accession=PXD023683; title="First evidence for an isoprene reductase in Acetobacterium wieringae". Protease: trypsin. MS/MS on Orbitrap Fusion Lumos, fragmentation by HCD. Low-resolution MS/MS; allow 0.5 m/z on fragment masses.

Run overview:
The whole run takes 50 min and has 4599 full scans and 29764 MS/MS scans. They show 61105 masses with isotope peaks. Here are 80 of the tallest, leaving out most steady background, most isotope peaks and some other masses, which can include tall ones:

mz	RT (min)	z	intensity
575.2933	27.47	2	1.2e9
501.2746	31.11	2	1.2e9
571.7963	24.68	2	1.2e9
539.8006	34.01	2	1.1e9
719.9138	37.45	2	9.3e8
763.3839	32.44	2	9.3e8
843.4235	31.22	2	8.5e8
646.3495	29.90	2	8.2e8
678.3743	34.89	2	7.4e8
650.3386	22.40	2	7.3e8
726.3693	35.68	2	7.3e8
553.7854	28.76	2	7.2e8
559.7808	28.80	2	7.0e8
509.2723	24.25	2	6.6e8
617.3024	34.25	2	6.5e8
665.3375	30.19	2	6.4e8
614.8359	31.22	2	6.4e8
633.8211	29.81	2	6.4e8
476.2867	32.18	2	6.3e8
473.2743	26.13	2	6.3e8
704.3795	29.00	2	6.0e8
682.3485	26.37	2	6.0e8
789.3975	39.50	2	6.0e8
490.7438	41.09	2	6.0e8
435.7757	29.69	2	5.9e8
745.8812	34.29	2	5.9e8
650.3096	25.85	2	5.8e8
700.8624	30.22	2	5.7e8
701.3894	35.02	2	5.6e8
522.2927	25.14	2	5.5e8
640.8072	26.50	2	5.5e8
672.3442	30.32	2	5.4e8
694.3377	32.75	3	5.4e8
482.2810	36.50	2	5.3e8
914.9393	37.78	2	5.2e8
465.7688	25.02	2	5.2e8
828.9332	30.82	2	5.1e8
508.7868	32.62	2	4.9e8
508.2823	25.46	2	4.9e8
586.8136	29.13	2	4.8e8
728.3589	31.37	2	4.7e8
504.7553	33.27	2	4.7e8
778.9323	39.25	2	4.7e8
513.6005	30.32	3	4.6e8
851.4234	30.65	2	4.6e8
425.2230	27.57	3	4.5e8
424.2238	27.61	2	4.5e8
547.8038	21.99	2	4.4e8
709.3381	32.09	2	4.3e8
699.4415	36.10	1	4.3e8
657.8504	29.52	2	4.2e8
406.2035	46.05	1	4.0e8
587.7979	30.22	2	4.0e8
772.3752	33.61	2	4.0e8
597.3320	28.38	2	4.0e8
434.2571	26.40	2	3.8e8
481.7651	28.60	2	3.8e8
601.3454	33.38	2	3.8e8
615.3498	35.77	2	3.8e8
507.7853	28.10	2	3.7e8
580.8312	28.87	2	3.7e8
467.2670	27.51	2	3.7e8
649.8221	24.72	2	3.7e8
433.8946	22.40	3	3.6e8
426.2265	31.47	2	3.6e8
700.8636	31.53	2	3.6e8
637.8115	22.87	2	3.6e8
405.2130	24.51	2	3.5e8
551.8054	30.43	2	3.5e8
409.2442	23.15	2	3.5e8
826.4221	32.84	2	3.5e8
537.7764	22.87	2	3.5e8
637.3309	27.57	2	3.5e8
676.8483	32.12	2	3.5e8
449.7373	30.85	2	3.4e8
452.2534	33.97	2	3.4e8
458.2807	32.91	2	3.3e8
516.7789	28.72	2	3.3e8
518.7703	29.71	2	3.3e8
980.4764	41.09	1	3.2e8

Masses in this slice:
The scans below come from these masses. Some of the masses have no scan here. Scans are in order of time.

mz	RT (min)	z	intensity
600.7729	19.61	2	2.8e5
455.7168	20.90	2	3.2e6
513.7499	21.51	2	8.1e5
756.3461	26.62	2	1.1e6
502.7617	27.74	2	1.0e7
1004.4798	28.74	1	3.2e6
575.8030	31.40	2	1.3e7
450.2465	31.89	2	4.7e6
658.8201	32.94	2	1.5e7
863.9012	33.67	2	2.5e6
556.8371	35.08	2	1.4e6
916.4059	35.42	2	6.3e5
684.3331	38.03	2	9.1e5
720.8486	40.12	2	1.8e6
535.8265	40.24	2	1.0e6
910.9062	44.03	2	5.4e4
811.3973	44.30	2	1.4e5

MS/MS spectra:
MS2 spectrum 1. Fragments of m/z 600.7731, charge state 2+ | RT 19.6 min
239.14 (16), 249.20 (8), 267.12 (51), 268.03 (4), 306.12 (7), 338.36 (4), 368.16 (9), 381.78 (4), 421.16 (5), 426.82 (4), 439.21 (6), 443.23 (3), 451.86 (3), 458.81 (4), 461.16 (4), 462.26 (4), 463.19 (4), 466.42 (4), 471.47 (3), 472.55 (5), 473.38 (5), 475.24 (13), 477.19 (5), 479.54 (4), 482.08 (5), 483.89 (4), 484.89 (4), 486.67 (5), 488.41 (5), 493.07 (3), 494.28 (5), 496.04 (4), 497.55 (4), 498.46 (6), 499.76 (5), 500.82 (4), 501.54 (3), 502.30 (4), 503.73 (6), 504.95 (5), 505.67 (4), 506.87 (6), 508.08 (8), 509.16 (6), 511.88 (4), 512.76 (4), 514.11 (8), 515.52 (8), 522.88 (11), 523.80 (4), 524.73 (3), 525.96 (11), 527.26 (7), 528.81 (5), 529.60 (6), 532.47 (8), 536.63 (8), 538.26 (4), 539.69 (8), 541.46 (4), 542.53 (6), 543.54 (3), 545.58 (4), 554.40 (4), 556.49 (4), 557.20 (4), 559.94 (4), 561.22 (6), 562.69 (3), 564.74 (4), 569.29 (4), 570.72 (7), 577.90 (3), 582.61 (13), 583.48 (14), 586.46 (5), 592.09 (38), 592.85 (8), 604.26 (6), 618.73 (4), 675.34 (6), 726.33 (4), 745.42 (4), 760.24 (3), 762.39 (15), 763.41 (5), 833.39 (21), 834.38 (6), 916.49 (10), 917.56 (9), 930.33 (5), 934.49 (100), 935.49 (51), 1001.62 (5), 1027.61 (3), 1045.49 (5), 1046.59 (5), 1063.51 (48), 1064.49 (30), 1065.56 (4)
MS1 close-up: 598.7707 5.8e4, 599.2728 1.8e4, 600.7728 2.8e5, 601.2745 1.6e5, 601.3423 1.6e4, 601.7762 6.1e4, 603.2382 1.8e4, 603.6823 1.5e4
Possible peptides:
1) HETASAEHYR - 0.99
Assignments: y3 +HYR (475.24) | y4 +E (604.26) | y5 +A (675.34) | y6 +S (762.39) | y7 +A (833.39) | y8 +T (934.49) | y9 +E (1063.51) | b2 +HE (267.12) | b3 +T (368.16) | b4 +A (439.21) | b7 +SAE (726.33) | y8-18 (916.49) | y9-18 (1045.49) | b2-18 (249.20) | b4-18 (421.16) | b5-18 (508.08) | a2 (239.14) | precursor-18^2 (592.09) | y6 M+1 (763.41) | y7 M+1 (834.38) | y8 M+1 (935.49) | y9 M+1 (1064.49)

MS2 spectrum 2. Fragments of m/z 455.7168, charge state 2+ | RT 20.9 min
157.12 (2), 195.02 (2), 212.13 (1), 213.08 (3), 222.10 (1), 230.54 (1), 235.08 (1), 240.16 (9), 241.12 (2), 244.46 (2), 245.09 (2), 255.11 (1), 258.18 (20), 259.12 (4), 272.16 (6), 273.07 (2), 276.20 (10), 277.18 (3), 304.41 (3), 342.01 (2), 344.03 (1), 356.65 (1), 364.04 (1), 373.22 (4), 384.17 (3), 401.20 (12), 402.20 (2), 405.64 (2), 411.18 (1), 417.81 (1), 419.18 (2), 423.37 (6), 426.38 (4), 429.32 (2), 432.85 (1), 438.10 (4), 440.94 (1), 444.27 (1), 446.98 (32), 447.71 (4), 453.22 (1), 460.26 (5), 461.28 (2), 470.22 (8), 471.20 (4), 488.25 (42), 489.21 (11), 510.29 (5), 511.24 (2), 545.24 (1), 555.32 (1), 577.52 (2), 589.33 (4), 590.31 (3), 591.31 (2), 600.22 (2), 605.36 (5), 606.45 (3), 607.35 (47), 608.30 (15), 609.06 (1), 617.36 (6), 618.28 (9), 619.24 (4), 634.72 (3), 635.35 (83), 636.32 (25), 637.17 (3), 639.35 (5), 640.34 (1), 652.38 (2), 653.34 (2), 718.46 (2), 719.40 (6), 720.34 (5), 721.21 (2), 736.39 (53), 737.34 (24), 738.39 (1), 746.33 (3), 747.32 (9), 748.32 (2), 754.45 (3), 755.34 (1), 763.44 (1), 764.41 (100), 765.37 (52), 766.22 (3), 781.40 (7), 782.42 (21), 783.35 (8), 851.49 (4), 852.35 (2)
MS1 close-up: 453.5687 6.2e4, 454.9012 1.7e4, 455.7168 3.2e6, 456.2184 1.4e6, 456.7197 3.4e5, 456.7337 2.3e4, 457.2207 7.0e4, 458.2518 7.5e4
Possible peptides:
1) RDESFEK - 0.99
Assignments: y2 +EK (276.20) | y3 +F (423.37) | y4 +S (510.29) | y5 +E (639.35) | y6 +D (754.45) | b2 +RD (272.16) | b3 +E (401.20) | b4 +S (488.25) | b5 +F (635.35) | b6 +E (764.41) | y2-18 (258.18) | b3-17 (384.17) | b4-18 (470.22) | b5-18 (617.36) | b5-17 (618.28) | b6-18 (746.33) | b6-17 (747.32) | a3 (373.22) | a4 (460.26) | a6 or y6-18 (736.39) | precursor-18^2 (446.98) | b3 M+1 (402.20) | b4 M+1 (489.21) | y4 M+1 (511.24) | b5-17 M+1 (619.24) | b5 M+1 (636.32) | y5 M+1 (640.34) | b6-17 M+1 (748.32) | y6 M+1 (755.34) | b6 M+1 (765.37)

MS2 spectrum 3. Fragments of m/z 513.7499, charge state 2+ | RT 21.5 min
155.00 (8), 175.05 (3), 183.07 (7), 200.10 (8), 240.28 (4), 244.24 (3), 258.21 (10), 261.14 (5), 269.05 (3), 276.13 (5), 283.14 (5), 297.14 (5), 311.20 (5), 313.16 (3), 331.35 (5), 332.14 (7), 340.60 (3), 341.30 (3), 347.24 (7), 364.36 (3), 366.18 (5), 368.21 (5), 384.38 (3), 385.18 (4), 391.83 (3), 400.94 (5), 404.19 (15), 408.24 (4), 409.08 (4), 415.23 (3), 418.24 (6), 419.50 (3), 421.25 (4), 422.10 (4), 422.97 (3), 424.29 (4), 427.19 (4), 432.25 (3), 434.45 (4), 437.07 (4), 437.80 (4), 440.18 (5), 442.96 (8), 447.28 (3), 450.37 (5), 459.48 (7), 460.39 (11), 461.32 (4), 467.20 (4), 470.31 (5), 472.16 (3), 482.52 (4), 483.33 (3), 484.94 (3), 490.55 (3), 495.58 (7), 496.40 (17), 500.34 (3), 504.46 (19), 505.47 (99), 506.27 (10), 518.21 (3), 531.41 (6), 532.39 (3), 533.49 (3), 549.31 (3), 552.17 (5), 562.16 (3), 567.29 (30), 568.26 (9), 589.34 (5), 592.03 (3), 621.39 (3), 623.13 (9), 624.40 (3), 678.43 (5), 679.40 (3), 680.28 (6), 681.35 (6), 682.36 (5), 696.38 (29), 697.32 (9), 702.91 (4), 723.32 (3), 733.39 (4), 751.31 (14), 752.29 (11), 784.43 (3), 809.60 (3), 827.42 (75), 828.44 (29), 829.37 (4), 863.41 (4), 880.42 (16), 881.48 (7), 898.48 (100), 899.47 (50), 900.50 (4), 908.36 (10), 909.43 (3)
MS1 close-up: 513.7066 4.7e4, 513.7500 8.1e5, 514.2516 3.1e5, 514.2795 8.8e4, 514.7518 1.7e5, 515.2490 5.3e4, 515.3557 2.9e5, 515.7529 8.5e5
Possible peptides:
1) KAMEYGAEK - 0.99
Assignments: y2 +EK (276.13) | y3 +A (347.24) | y4 +G (404.19) | y5 +Y (567.29) | y6 +E (696.38) | y7 +M (827.42) | y8 +A (898.48) | b2 +KA (200.10) | b4 +ME (460.39) | b6 +YG (680.28) | b7 +A (751.31) | b8 +E (880.42) | y2-18 (258.21) | y5-18 (549.31) | b2-17 (183.07) | b3-18 (313.16) | b7-18 (733.39) | b8-17 (863.41) | b4 M+1 (461.32) | y5 M+1 (568.26) | y6 M+1 (697.32) | y7 M+1 (828.44) | y8 M+1 (899.47)

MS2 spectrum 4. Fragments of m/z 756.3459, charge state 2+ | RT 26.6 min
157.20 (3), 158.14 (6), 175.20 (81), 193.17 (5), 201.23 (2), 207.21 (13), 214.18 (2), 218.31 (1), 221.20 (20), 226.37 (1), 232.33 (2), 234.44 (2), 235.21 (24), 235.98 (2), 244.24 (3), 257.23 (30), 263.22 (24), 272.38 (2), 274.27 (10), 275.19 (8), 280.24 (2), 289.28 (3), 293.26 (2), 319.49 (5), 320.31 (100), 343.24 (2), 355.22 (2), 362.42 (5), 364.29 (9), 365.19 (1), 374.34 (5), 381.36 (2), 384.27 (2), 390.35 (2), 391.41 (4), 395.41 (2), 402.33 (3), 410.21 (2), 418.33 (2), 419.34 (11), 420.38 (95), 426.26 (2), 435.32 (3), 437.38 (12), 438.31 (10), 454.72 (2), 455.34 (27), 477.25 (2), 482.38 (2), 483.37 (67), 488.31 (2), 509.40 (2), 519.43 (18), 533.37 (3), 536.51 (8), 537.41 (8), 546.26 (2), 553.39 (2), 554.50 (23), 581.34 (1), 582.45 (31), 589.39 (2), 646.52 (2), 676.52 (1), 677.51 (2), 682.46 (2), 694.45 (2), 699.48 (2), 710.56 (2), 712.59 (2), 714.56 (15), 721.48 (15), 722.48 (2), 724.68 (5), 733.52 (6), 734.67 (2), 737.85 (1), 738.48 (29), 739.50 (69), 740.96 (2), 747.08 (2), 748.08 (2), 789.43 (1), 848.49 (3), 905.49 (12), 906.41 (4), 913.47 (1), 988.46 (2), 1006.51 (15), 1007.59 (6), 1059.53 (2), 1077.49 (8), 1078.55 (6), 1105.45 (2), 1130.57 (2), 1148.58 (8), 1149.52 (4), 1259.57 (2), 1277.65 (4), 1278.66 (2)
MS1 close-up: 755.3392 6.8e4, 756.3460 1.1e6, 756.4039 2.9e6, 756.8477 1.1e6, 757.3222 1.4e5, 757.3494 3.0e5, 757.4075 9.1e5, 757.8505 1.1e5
Possible peptides:
1) AYEAATGDSLDEAAK - 0.90
Assignments: y3 +AAK (289.28) | y4 +E (418.33) | y5 +D (533.37) | y7 +SL (733.52) | y9 +GD (905.49) | y10 +T (1006.51) | y11 +A (1077.49) | y12 +A (1148.58) | y13 +E (1277.65) | b2 +AY (235.21) | b3 +E (364.29) | b4 +A (435.32) | y2-17 (201.23) | a2 (207.21) | b3 M+1 (365.19) | y7 M+1 (734.67) | y9 M+1 (906.41) | y10 M+1 (1007.59) | y11 M+1 (1078.55) | y12 M+1 (1149.52) | y13 M+1 (1278.66)

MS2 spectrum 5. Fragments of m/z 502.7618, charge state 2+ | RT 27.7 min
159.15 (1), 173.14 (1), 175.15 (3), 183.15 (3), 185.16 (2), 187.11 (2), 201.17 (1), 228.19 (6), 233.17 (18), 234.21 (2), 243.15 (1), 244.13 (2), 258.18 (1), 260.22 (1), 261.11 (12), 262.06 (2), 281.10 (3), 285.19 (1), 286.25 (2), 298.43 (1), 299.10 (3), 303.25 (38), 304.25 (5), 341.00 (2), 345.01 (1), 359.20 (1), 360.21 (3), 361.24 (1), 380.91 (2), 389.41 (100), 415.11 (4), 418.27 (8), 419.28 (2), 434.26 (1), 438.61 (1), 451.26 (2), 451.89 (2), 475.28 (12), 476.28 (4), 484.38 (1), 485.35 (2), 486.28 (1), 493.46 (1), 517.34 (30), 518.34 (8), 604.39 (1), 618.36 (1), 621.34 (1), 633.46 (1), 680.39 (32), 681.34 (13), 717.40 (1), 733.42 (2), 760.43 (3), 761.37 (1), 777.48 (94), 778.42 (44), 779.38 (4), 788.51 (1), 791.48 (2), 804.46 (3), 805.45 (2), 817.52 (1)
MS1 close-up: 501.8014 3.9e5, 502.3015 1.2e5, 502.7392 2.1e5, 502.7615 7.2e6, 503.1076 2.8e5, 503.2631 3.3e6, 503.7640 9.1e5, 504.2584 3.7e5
Possible peptides:
1) AGVPYVDQR - 0.98
Assignments: y1 +R (175.15) | y2 +Q (303.25) | y3 +D (418.27) | y4 +V (517.34) | y5 +Y (680.39) | y6 +P (777.48) | y6^2 (389.41) | b3 +AGV (228.19) | y6-17 (760.43) | y3 M+1 (419.28) | y4 M+1 (518.34) | y5 M+1 (681.34) | y6-17 M+1 (761.37) | y6 M+1 (778.42)

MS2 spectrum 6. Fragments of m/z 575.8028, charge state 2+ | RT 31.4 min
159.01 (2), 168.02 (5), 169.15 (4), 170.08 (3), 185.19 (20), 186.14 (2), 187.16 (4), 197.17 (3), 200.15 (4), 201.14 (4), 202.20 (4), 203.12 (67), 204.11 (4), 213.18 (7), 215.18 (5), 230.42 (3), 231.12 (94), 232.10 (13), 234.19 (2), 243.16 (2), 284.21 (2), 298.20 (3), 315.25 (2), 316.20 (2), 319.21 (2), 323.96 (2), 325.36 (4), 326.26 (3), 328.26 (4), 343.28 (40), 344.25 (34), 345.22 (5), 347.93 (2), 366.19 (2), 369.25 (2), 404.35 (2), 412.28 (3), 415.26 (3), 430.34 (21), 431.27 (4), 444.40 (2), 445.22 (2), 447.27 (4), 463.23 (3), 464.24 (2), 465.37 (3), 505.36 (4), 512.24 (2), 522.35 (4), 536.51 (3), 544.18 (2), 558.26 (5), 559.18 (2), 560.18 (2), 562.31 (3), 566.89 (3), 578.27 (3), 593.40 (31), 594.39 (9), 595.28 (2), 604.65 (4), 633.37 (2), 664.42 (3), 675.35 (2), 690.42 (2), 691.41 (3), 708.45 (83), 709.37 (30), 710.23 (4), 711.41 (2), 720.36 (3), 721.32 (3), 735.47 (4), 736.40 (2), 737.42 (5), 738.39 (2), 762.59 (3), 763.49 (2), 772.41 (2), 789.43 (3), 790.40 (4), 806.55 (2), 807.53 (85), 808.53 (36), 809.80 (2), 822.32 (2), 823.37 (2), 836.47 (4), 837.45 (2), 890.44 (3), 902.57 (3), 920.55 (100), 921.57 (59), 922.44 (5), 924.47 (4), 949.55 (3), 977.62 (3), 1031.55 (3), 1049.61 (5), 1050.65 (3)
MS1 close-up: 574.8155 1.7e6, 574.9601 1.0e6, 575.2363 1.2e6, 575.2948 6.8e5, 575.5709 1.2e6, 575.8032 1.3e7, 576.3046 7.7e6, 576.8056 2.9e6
Possible peptides:
1) TELVDYSPVK - 0.99
Assignments: y3 +PVK (343.28) | y4 +S (430.34) | y5 +Y (593.40) | y6 +D (708.45) | y7 +V (807.53) | y8 +L (920.55) | y9 +E (1049.61) | b2 +TE (231.12) | b5 +LVD (558.26) | b6 +Y (721.32) | y4-18 (412.28) | y6-18 (690.42) | y6-17 (691.41) | y7-18 (789.43) | y8-18 (902.57) | b2-18 (213.18) | a2 (203.12) | a3 (316.20) | y4 M+1 (431.27) | y5 M+1 (594.39) | y6 M+1 (709.37) | y8 M+1 (921.57) | y9 M+1 (1050.65)

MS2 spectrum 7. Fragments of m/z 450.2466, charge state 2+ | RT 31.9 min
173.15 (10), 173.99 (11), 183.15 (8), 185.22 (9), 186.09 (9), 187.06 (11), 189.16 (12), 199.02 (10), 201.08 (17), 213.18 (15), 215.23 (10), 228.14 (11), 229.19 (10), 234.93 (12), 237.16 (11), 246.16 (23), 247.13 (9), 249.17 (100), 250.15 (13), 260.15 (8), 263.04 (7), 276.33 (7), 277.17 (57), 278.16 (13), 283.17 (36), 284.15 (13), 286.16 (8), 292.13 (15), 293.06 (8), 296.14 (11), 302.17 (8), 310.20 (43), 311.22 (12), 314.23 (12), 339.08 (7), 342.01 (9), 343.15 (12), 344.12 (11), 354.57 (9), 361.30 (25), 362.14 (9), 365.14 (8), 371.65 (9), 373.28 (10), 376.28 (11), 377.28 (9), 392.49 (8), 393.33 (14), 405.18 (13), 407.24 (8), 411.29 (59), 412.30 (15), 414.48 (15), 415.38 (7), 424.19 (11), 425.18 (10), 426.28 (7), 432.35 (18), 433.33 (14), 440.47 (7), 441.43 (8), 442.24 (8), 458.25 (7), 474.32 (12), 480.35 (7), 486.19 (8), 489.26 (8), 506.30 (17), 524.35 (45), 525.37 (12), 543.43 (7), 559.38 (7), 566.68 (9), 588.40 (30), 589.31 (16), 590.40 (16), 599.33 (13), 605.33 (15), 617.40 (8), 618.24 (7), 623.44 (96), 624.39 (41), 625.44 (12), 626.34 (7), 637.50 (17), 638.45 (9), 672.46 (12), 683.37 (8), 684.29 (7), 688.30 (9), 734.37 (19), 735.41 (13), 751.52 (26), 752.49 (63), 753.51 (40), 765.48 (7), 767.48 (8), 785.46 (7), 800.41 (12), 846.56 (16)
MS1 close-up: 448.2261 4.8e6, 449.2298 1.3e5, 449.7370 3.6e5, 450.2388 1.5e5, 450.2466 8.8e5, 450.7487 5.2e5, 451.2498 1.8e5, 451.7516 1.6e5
Possible peptides:
1) FEVLTYK - 0.99
Assignments: y2 +YK (310.20) | y3 +T (411.29) | y4 +L (524.35) | y5 +V (623.44) | y6 +E (752.49) | b2 +FE (277.17) | b3 +V (376.28) | b4 +L (489.26) | b5 +T (590.40) | a2 (249.17) | precursor-18^2 (441.43) | y3 M+1 (412.30) | y4 M+1 (525.37) | y5 M+1 (624.39)

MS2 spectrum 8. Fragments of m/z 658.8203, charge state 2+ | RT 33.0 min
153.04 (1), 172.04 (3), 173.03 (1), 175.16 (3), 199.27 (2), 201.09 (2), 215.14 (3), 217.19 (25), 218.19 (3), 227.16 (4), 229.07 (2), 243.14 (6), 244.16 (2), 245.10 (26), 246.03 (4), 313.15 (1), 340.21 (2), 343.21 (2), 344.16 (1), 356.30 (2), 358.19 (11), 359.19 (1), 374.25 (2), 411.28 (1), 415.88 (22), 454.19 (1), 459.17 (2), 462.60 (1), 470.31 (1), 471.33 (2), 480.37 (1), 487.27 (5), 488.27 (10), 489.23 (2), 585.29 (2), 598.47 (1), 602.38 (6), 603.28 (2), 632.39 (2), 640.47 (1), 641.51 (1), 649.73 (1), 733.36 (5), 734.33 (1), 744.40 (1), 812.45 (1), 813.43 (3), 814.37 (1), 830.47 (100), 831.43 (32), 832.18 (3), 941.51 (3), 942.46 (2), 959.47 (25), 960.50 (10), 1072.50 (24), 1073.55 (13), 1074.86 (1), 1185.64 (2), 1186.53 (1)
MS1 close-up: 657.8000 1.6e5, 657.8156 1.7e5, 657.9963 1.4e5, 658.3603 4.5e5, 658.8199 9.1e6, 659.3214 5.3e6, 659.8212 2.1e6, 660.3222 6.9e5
Possible peptides:
1) MLLEPMNPSER - 0.99
Assignments: y1 +R (175.16) | y4 +PSE (488.27) | y5 +N (602.38) | y6 +M (733.36) | y7 +P (830.47) | y7^2 (415.88) | y8 +E (959.47) | y9 +L (1072.50) | y10 +L (1185.64) | b2 +ML (245.10) | b3 +L (358.19) | b4 +E (487.27) | y7-17 (813.43) | y8-18 (941.51) | b2-18 (227.16) | a2 (217.19) | b3 M+1 (359.19) | y4 M+1 (489.23) | y5 M+1 (603.28) | y6 M+1 (734.33) | y7-17 M+1 (814.37) | y7 M+1 (831.43) | y8 M+1 (960.50) | y9 M+1 (1073.55) | y10 M+1 (1186.53)

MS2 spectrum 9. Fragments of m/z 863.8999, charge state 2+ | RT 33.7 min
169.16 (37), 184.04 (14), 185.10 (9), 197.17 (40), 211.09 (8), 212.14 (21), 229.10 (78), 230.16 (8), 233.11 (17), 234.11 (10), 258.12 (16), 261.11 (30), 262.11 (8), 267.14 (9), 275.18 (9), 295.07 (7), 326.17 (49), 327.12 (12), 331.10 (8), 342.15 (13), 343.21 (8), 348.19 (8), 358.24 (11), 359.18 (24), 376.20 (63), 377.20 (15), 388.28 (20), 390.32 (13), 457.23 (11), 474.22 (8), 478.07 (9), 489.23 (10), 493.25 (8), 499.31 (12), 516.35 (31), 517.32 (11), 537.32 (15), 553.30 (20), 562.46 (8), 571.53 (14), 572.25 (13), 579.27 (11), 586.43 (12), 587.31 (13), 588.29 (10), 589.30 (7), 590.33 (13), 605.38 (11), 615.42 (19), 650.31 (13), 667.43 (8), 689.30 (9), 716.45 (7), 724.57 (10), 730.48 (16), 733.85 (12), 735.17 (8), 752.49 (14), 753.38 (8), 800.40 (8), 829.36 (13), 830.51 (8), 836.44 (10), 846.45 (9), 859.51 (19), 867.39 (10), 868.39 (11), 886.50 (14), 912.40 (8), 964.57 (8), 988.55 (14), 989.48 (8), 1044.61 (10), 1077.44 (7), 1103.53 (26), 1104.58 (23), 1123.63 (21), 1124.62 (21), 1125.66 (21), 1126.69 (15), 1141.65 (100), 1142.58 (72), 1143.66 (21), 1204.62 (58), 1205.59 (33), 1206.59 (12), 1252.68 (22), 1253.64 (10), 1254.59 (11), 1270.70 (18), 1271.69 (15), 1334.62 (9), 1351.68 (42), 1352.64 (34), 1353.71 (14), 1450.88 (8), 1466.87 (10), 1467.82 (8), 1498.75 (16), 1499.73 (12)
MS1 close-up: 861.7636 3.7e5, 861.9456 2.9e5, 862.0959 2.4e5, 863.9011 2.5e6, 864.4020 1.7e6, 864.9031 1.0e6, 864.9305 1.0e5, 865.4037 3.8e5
Possible peptides:
1) NNFFTDEEDVQLQK - 0.99
Assignments: y2 +QK (275.18) | y3 +L (388.28) | y4 +Q (516.35) | y5 +V (615.42) | y6 +D (730.48) | y7 +E (859.51) | y8 +E (988.55) | y9 +D (1103.53) | y10 +T (1204.62) | y11 +F (1351.68) | y12 +F (1498.75) | b2 +NN (229.10) | b3 +F (376.20) | b7 (868.39) | y4-17 (499.31) | y11-17 (1334.62) | b2-18 (211.09) | b2-17 (212.14) | b3-18 (358.24) | b3-17 (359.18) | a3 (348.19) | b3 M+1 (377.20) | y4 M+1 (517.32) | y8 M+1 (989.48) | y10 M+1 (1205.59) | y11 M+1 (1352.64) | y12 M+1 (1499.73)

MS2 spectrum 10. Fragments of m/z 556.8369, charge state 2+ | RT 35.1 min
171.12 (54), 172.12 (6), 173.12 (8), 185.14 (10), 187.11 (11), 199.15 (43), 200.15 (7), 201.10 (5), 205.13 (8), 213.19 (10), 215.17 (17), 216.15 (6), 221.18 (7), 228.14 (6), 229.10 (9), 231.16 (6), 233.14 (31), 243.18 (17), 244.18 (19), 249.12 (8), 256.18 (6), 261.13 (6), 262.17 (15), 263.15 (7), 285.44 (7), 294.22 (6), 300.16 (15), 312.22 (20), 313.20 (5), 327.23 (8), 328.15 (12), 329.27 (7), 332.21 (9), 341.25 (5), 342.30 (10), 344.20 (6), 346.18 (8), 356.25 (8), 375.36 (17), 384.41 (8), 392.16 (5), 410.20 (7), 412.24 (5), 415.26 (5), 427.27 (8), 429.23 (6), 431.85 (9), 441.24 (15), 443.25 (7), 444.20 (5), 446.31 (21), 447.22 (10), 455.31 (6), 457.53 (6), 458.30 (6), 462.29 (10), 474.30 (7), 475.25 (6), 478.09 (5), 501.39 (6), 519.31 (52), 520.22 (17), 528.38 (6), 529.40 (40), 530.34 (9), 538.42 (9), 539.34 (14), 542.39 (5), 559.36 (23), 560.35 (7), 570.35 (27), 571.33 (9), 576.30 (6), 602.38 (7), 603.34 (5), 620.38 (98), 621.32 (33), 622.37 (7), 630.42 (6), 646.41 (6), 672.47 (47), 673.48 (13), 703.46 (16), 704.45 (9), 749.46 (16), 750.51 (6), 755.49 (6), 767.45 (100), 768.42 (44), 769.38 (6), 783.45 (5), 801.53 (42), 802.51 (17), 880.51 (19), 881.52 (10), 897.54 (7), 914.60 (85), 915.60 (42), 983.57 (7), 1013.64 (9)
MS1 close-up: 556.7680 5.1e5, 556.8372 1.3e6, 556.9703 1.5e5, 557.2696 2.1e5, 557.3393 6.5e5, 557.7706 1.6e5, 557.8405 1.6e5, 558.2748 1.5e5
Possible peptides:
1) VVLELLNNAK - 0.95
Assignments: y3 +NAK (332.21) | y4 +N (446.31) | y5 +L (559.36) | y6 +L (672.47) | y7 +E (801.53) | y8 +L (914.60) | y9 +V (1013.64) | b2 +VV (199.15) | b3 +L (312.22) | b4 +E (441.24) | y4-17 (429.23) | y5-17 (542.39) | y7-18 (783.45) | y8-17 (897.54) | b3-18 (294.22) | a2 (171.12) | y5 M+1 (560.35) | y6 M+1 (673.48) | y7 M+1 (802.51) | y8 M+1 (915.60)

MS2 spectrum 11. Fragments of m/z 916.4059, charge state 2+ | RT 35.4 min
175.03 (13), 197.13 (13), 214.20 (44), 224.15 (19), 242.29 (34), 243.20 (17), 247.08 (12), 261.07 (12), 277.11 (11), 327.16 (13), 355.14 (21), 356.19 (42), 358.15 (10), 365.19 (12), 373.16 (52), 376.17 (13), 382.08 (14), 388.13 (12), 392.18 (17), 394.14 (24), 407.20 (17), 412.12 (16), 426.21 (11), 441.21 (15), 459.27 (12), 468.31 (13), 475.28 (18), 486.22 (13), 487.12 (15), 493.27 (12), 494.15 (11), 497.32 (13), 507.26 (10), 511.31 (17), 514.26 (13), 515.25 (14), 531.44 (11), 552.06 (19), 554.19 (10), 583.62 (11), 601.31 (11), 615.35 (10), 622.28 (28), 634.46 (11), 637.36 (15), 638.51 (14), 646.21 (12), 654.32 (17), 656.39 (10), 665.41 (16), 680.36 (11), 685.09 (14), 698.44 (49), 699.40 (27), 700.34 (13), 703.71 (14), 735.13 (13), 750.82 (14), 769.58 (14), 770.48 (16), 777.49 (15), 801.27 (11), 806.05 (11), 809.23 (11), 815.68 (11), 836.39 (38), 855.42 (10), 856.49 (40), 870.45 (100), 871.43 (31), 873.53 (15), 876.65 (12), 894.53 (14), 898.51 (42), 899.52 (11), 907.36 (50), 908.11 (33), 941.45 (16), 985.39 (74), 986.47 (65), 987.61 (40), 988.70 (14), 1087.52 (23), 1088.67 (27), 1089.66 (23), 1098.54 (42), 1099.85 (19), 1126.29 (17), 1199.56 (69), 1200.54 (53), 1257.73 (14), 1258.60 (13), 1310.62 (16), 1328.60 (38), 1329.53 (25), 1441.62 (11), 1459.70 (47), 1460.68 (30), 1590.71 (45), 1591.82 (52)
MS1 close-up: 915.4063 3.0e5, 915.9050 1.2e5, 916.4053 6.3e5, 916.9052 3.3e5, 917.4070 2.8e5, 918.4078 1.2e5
Possible peptides:
1) QLMMETLDGDYQTMR - 0.99
Assignments: y1 +R (175.03) | y3 +TM (407.20) | y5 +YQ (698.44) | y7 +GD (870.45) | y8 +D (985.39) | y8^2 (493.27) | y9 +L (1098.54) | y10 +T (1199.56) | y11 +E (1328.60) | y12 +M (1459.70) | y13 +M (1590.71) | b2 +QL (242.29) | b3 +M (373.16) | y5-18 (680.36) | y11-18 (1310.62) | y12-18 (1441.62) | b2-18 (224.15) | b3-18 (355.14) | b3-17 (356.19) | b4-18 (486.22) | b5-18 (615.35) | a2 (214.20) | precursor-18^2 (907.36) | y5 M+1 (699.40) | y7 M+1 (871.43) | y10 M+1 (1200.54) | y11 M+1 (1329.53) | y12 M+1 (1460.68) | y13 M+1 (1591.82)

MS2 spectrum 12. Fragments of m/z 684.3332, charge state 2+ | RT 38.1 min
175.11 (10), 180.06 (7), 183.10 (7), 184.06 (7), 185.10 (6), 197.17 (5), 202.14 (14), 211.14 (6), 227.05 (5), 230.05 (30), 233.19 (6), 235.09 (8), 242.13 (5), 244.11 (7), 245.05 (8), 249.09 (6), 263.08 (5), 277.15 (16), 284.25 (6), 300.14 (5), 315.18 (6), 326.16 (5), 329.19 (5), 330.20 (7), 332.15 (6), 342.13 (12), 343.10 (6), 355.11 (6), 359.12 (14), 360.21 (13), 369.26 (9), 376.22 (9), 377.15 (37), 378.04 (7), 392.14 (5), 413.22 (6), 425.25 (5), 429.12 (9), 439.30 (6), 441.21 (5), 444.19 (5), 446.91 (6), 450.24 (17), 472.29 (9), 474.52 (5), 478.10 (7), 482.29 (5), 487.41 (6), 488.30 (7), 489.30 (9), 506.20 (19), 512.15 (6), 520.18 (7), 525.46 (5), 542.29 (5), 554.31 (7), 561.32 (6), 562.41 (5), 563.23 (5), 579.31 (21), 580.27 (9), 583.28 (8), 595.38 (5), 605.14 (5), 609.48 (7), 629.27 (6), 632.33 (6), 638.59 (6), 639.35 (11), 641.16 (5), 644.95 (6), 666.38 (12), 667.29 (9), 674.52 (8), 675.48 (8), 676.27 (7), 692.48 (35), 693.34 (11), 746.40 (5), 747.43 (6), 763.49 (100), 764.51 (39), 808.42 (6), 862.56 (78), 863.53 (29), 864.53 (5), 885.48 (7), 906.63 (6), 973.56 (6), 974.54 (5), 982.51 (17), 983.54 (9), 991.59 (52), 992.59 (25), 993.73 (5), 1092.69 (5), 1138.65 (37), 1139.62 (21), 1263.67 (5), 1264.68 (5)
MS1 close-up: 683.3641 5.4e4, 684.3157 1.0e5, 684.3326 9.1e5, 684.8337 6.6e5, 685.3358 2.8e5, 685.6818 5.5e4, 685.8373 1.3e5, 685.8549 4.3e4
Possible peptides:
1) NDFEVALEQFR - 0.99
Assignments: y1 +R (175.11) | y3 +QF (450.24) | y4 +E (579.31) | y5 +L (692.48) | y6 +A (763.49) | y7 +V (862.56) | y8 +E (991.59) | y9 +F (1138.65) | b2 +ND (230.05) | b3 +F (377.15) | b4 +E (506.20) | y6-17 (746.40) | y8-18 (973.56) | b3-18 (359.12) | b4-17 (489.30) | a2 (202.14) | b3 M+1 (378.04) | y4 M+1 (580.27) | y5 M+1 (693.34) | y6 M+1 (764.51) | y7 M+1 (863.53) | y8 M+1 (992.59) | y9 M+1 (1139.62)

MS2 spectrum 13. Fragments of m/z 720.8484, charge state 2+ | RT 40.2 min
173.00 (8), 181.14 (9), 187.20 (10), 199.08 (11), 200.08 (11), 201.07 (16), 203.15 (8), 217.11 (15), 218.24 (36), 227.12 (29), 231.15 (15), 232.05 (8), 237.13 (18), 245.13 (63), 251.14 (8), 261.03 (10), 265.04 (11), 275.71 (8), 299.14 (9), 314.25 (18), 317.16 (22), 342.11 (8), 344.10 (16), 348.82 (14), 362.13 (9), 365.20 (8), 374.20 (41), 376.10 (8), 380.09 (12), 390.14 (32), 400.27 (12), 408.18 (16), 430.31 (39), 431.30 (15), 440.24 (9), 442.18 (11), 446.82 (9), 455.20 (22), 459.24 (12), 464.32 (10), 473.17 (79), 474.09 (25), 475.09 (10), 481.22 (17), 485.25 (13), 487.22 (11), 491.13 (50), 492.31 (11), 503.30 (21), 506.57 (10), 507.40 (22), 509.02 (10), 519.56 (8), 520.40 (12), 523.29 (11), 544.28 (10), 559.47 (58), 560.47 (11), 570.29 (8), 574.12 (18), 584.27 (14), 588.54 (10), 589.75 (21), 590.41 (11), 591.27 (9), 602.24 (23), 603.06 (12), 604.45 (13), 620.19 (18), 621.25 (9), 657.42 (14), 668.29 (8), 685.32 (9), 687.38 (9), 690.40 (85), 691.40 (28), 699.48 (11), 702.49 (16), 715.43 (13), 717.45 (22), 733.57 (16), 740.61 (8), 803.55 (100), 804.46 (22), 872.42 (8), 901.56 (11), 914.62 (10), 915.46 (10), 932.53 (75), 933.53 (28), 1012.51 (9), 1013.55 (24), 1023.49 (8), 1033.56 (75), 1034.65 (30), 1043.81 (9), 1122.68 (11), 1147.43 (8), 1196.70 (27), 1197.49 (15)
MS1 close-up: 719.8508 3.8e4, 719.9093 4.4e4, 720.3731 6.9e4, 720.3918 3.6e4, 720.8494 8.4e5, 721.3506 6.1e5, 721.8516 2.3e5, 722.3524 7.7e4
Possible peptides:
1) EDYTELMELVAK - 0.99
Assignments: y2 +AK (218.24) | y3 +V (317.16) | y4 +L (430.31) | y5 +E (559.47) | y6 +M (690.40) | y7 +L (803.55) | y8 +E (932.53) | y9 +T (1033.56) | y10 +Y (1196.70) | b2 +ED (245.13) | b3 +Y (408.18) | b2-18 (227.12) | b3-18 (390.14) | b4-18 (491.13) | b5-18 (620.19) | a2 (217.11) | a3 (380.09) | a4 (481.22) | y4 M+1 (431.30) | b4-18 M+1 (492.31) | y5 M+1 (560.47) | b5-18 M+1 (621.25) | y6 M+1 (691.40) | y7 M+1 (804.46) | y8 M+1 (933.53) | y9 M+1 (1034.65)

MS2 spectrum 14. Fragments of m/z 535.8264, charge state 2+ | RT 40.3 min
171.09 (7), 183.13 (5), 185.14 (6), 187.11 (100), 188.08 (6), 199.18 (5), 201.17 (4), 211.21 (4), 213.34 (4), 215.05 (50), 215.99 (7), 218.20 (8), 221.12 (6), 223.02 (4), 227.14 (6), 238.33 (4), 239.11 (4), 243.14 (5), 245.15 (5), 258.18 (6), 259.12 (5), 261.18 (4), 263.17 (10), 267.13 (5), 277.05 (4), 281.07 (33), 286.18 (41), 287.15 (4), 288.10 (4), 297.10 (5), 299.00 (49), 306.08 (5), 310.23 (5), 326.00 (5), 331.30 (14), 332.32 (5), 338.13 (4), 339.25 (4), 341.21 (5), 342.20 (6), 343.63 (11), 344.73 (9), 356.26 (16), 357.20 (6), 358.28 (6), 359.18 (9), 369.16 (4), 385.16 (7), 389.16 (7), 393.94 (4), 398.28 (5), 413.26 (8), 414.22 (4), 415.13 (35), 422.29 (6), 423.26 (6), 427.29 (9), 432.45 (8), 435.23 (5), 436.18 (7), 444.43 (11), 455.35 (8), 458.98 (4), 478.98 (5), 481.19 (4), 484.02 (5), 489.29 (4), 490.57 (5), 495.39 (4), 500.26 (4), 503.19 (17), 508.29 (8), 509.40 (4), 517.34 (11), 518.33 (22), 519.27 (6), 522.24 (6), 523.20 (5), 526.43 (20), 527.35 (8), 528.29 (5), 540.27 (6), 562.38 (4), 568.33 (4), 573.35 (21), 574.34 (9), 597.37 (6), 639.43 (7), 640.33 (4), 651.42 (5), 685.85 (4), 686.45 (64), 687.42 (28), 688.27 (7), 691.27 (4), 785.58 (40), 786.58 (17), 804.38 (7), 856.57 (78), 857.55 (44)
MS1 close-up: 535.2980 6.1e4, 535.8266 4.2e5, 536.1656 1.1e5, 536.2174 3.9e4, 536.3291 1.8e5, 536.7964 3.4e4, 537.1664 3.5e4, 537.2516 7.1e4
Possible peptides:
1) DVAVIELLAK - 0.99
Assignments: y2 +AK (218.20) | y3 +L (331.30) | y4 +L (444.43) | y5 +E (573.35) | y6 +I (686.45) | y7 +V (785.58) | y8 +A (856.57) | b2 +DV (215.05) | b3 +A (286.18) | b4 +V (385.16) | y2-17 (201.17) | y4-17 (427.29) | a2 (187.11) | a3 (258.18) | y5 M+1 (574.34) | y6 M+1 (687.42) | y7 M+1 (786.58) | y8 M+1 (857.55)

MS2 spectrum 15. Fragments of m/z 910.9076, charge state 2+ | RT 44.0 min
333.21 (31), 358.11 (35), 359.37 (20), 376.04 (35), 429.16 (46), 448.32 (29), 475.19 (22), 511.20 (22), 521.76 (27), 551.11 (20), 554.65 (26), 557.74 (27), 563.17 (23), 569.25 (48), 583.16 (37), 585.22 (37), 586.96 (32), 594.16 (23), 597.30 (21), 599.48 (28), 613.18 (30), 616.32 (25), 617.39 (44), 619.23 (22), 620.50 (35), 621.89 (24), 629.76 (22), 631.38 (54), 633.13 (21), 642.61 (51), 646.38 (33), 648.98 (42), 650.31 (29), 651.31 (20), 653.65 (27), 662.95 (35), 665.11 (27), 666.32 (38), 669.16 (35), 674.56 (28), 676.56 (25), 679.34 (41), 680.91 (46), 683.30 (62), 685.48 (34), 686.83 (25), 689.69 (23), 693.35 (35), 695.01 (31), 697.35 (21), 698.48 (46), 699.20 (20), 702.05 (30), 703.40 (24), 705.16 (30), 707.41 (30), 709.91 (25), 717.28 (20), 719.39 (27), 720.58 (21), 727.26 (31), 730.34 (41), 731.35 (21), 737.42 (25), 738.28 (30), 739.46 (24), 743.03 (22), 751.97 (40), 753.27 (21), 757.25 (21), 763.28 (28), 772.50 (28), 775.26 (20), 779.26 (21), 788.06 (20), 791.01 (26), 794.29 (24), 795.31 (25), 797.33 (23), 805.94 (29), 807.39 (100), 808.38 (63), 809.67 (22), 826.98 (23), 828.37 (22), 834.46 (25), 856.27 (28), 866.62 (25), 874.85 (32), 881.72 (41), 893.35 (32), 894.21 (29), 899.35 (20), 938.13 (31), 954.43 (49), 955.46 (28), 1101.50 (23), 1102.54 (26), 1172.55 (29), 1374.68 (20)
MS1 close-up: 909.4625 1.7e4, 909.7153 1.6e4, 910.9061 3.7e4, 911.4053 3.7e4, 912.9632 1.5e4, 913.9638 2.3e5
Possible peptides:
1) GAVM(+15.99)ASDAFFPFDDSVK isolated at M+1 - 0.90
Assignments: y3 +SVK (333.21) | y4 +D (448.32) | y5 +D (563.17) | y7 +PF (807.39) | y8 +F (954.43) | y9 +F (1101.50) | y10 +A (1172.55) | y10^2 (586.96) | y12 +SD (1374.68) | b8 (719.39) | y7 M+1 (808.38) | y8 M+1 (955.46)

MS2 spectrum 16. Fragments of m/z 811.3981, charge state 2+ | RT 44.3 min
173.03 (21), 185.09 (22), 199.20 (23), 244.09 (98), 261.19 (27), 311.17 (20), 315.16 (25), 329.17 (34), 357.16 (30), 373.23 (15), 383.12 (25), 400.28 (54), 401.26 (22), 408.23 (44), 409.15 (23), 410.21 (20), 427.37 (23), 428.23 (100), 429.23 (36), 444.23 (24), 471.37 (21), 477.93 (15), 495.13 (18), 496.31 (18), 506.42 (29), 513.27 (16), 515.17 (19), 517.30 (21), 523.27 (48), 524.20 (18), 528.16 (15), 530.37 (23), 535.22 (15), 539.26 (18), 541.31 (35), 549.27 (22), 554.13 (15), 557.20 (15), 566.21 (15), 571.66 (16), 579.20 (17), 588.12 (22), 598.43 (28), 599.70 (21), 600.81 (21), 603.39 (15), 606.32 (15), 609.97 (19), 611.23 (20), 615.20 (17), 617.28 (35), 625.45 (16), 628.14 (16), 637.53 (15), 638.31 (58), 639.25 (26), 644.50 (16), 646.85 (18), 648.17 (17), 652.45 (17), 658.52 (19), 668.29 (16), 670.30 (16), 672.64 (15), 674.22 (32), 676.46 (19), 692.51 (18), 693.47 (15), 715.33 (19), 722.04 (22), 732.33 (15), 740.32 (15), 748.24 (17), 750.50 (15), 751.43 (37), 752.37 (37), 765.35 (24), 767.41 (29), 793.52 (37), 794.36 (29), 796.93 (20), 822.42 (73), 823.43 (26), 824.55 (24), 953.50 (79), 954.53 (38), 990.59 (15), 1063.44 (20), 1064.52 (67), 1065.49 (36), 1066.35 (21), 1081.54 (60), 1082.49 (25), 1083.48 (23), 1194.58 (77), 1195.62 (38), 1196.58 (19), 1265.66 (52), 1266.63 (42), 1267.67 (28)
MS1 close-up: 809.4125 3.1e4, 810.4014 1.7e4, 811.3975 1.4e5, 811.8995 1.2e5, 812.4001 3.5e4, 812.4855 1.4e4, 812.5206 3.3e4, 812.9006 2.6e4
Possible peptides:
1) N(+0.98)GALAIQMAIDDFGGK - 0.98
Assignments: y3 +GGK (261.19) | y4 +F (408.23) | y5 +D (523.27) | y6 +D (638.31) | y7 +I (751.43) | y8 +A (822.42) | y9 +M (953.50) | y10 +Q (1081.54) | y11 +I (1194.58) | y12 +A (1265.66) | b2 +N(+0.98)G (173.03) | b3 +A (244.09) | b4 +L (357.16) | b5 +A (428.23) | b6 +I (541.31) | a4 (329.17) | a5 (400.28) | a6 (513.27) | b5 M+1 (429.23) | y6 M+1 (639.25) | y8 M+1 (823.43) | y9 M+1 (954.53) | y11 M+1 (1195.62) | y12 M+1 (1266.63)

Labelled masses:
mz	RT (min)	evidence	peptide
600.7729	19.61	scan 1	HETASAEHYR
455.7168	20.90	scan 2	RDESFEK
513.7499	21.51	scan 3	KAMEYGAEK
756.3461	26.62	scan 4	AYEAATGDSLDEAAK
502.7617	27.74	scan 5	AGVPYVDQR
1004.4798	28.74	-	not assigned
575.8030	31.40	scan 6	TELVDYSPVK
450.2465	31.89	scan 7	FEVLTYK
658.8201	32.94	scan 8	MLLEPMNPSER
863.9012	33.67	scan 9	NNFFTDEEDVQLQK
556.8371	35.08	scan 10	VVLELLNNAK
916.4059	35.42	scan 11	QLMMETLDGDYQTMR
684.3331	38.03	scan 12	NDFEVALEQFR
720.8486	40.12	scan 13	EDYTELMELVAK
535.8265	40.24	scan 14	DVAVIELLAK
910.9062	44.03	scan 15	GAVM(+15.99)ASDAFFPFDDSVK isolated at M+1
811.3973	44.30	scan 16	N(+0.98)GALAIQMAIDDFGGK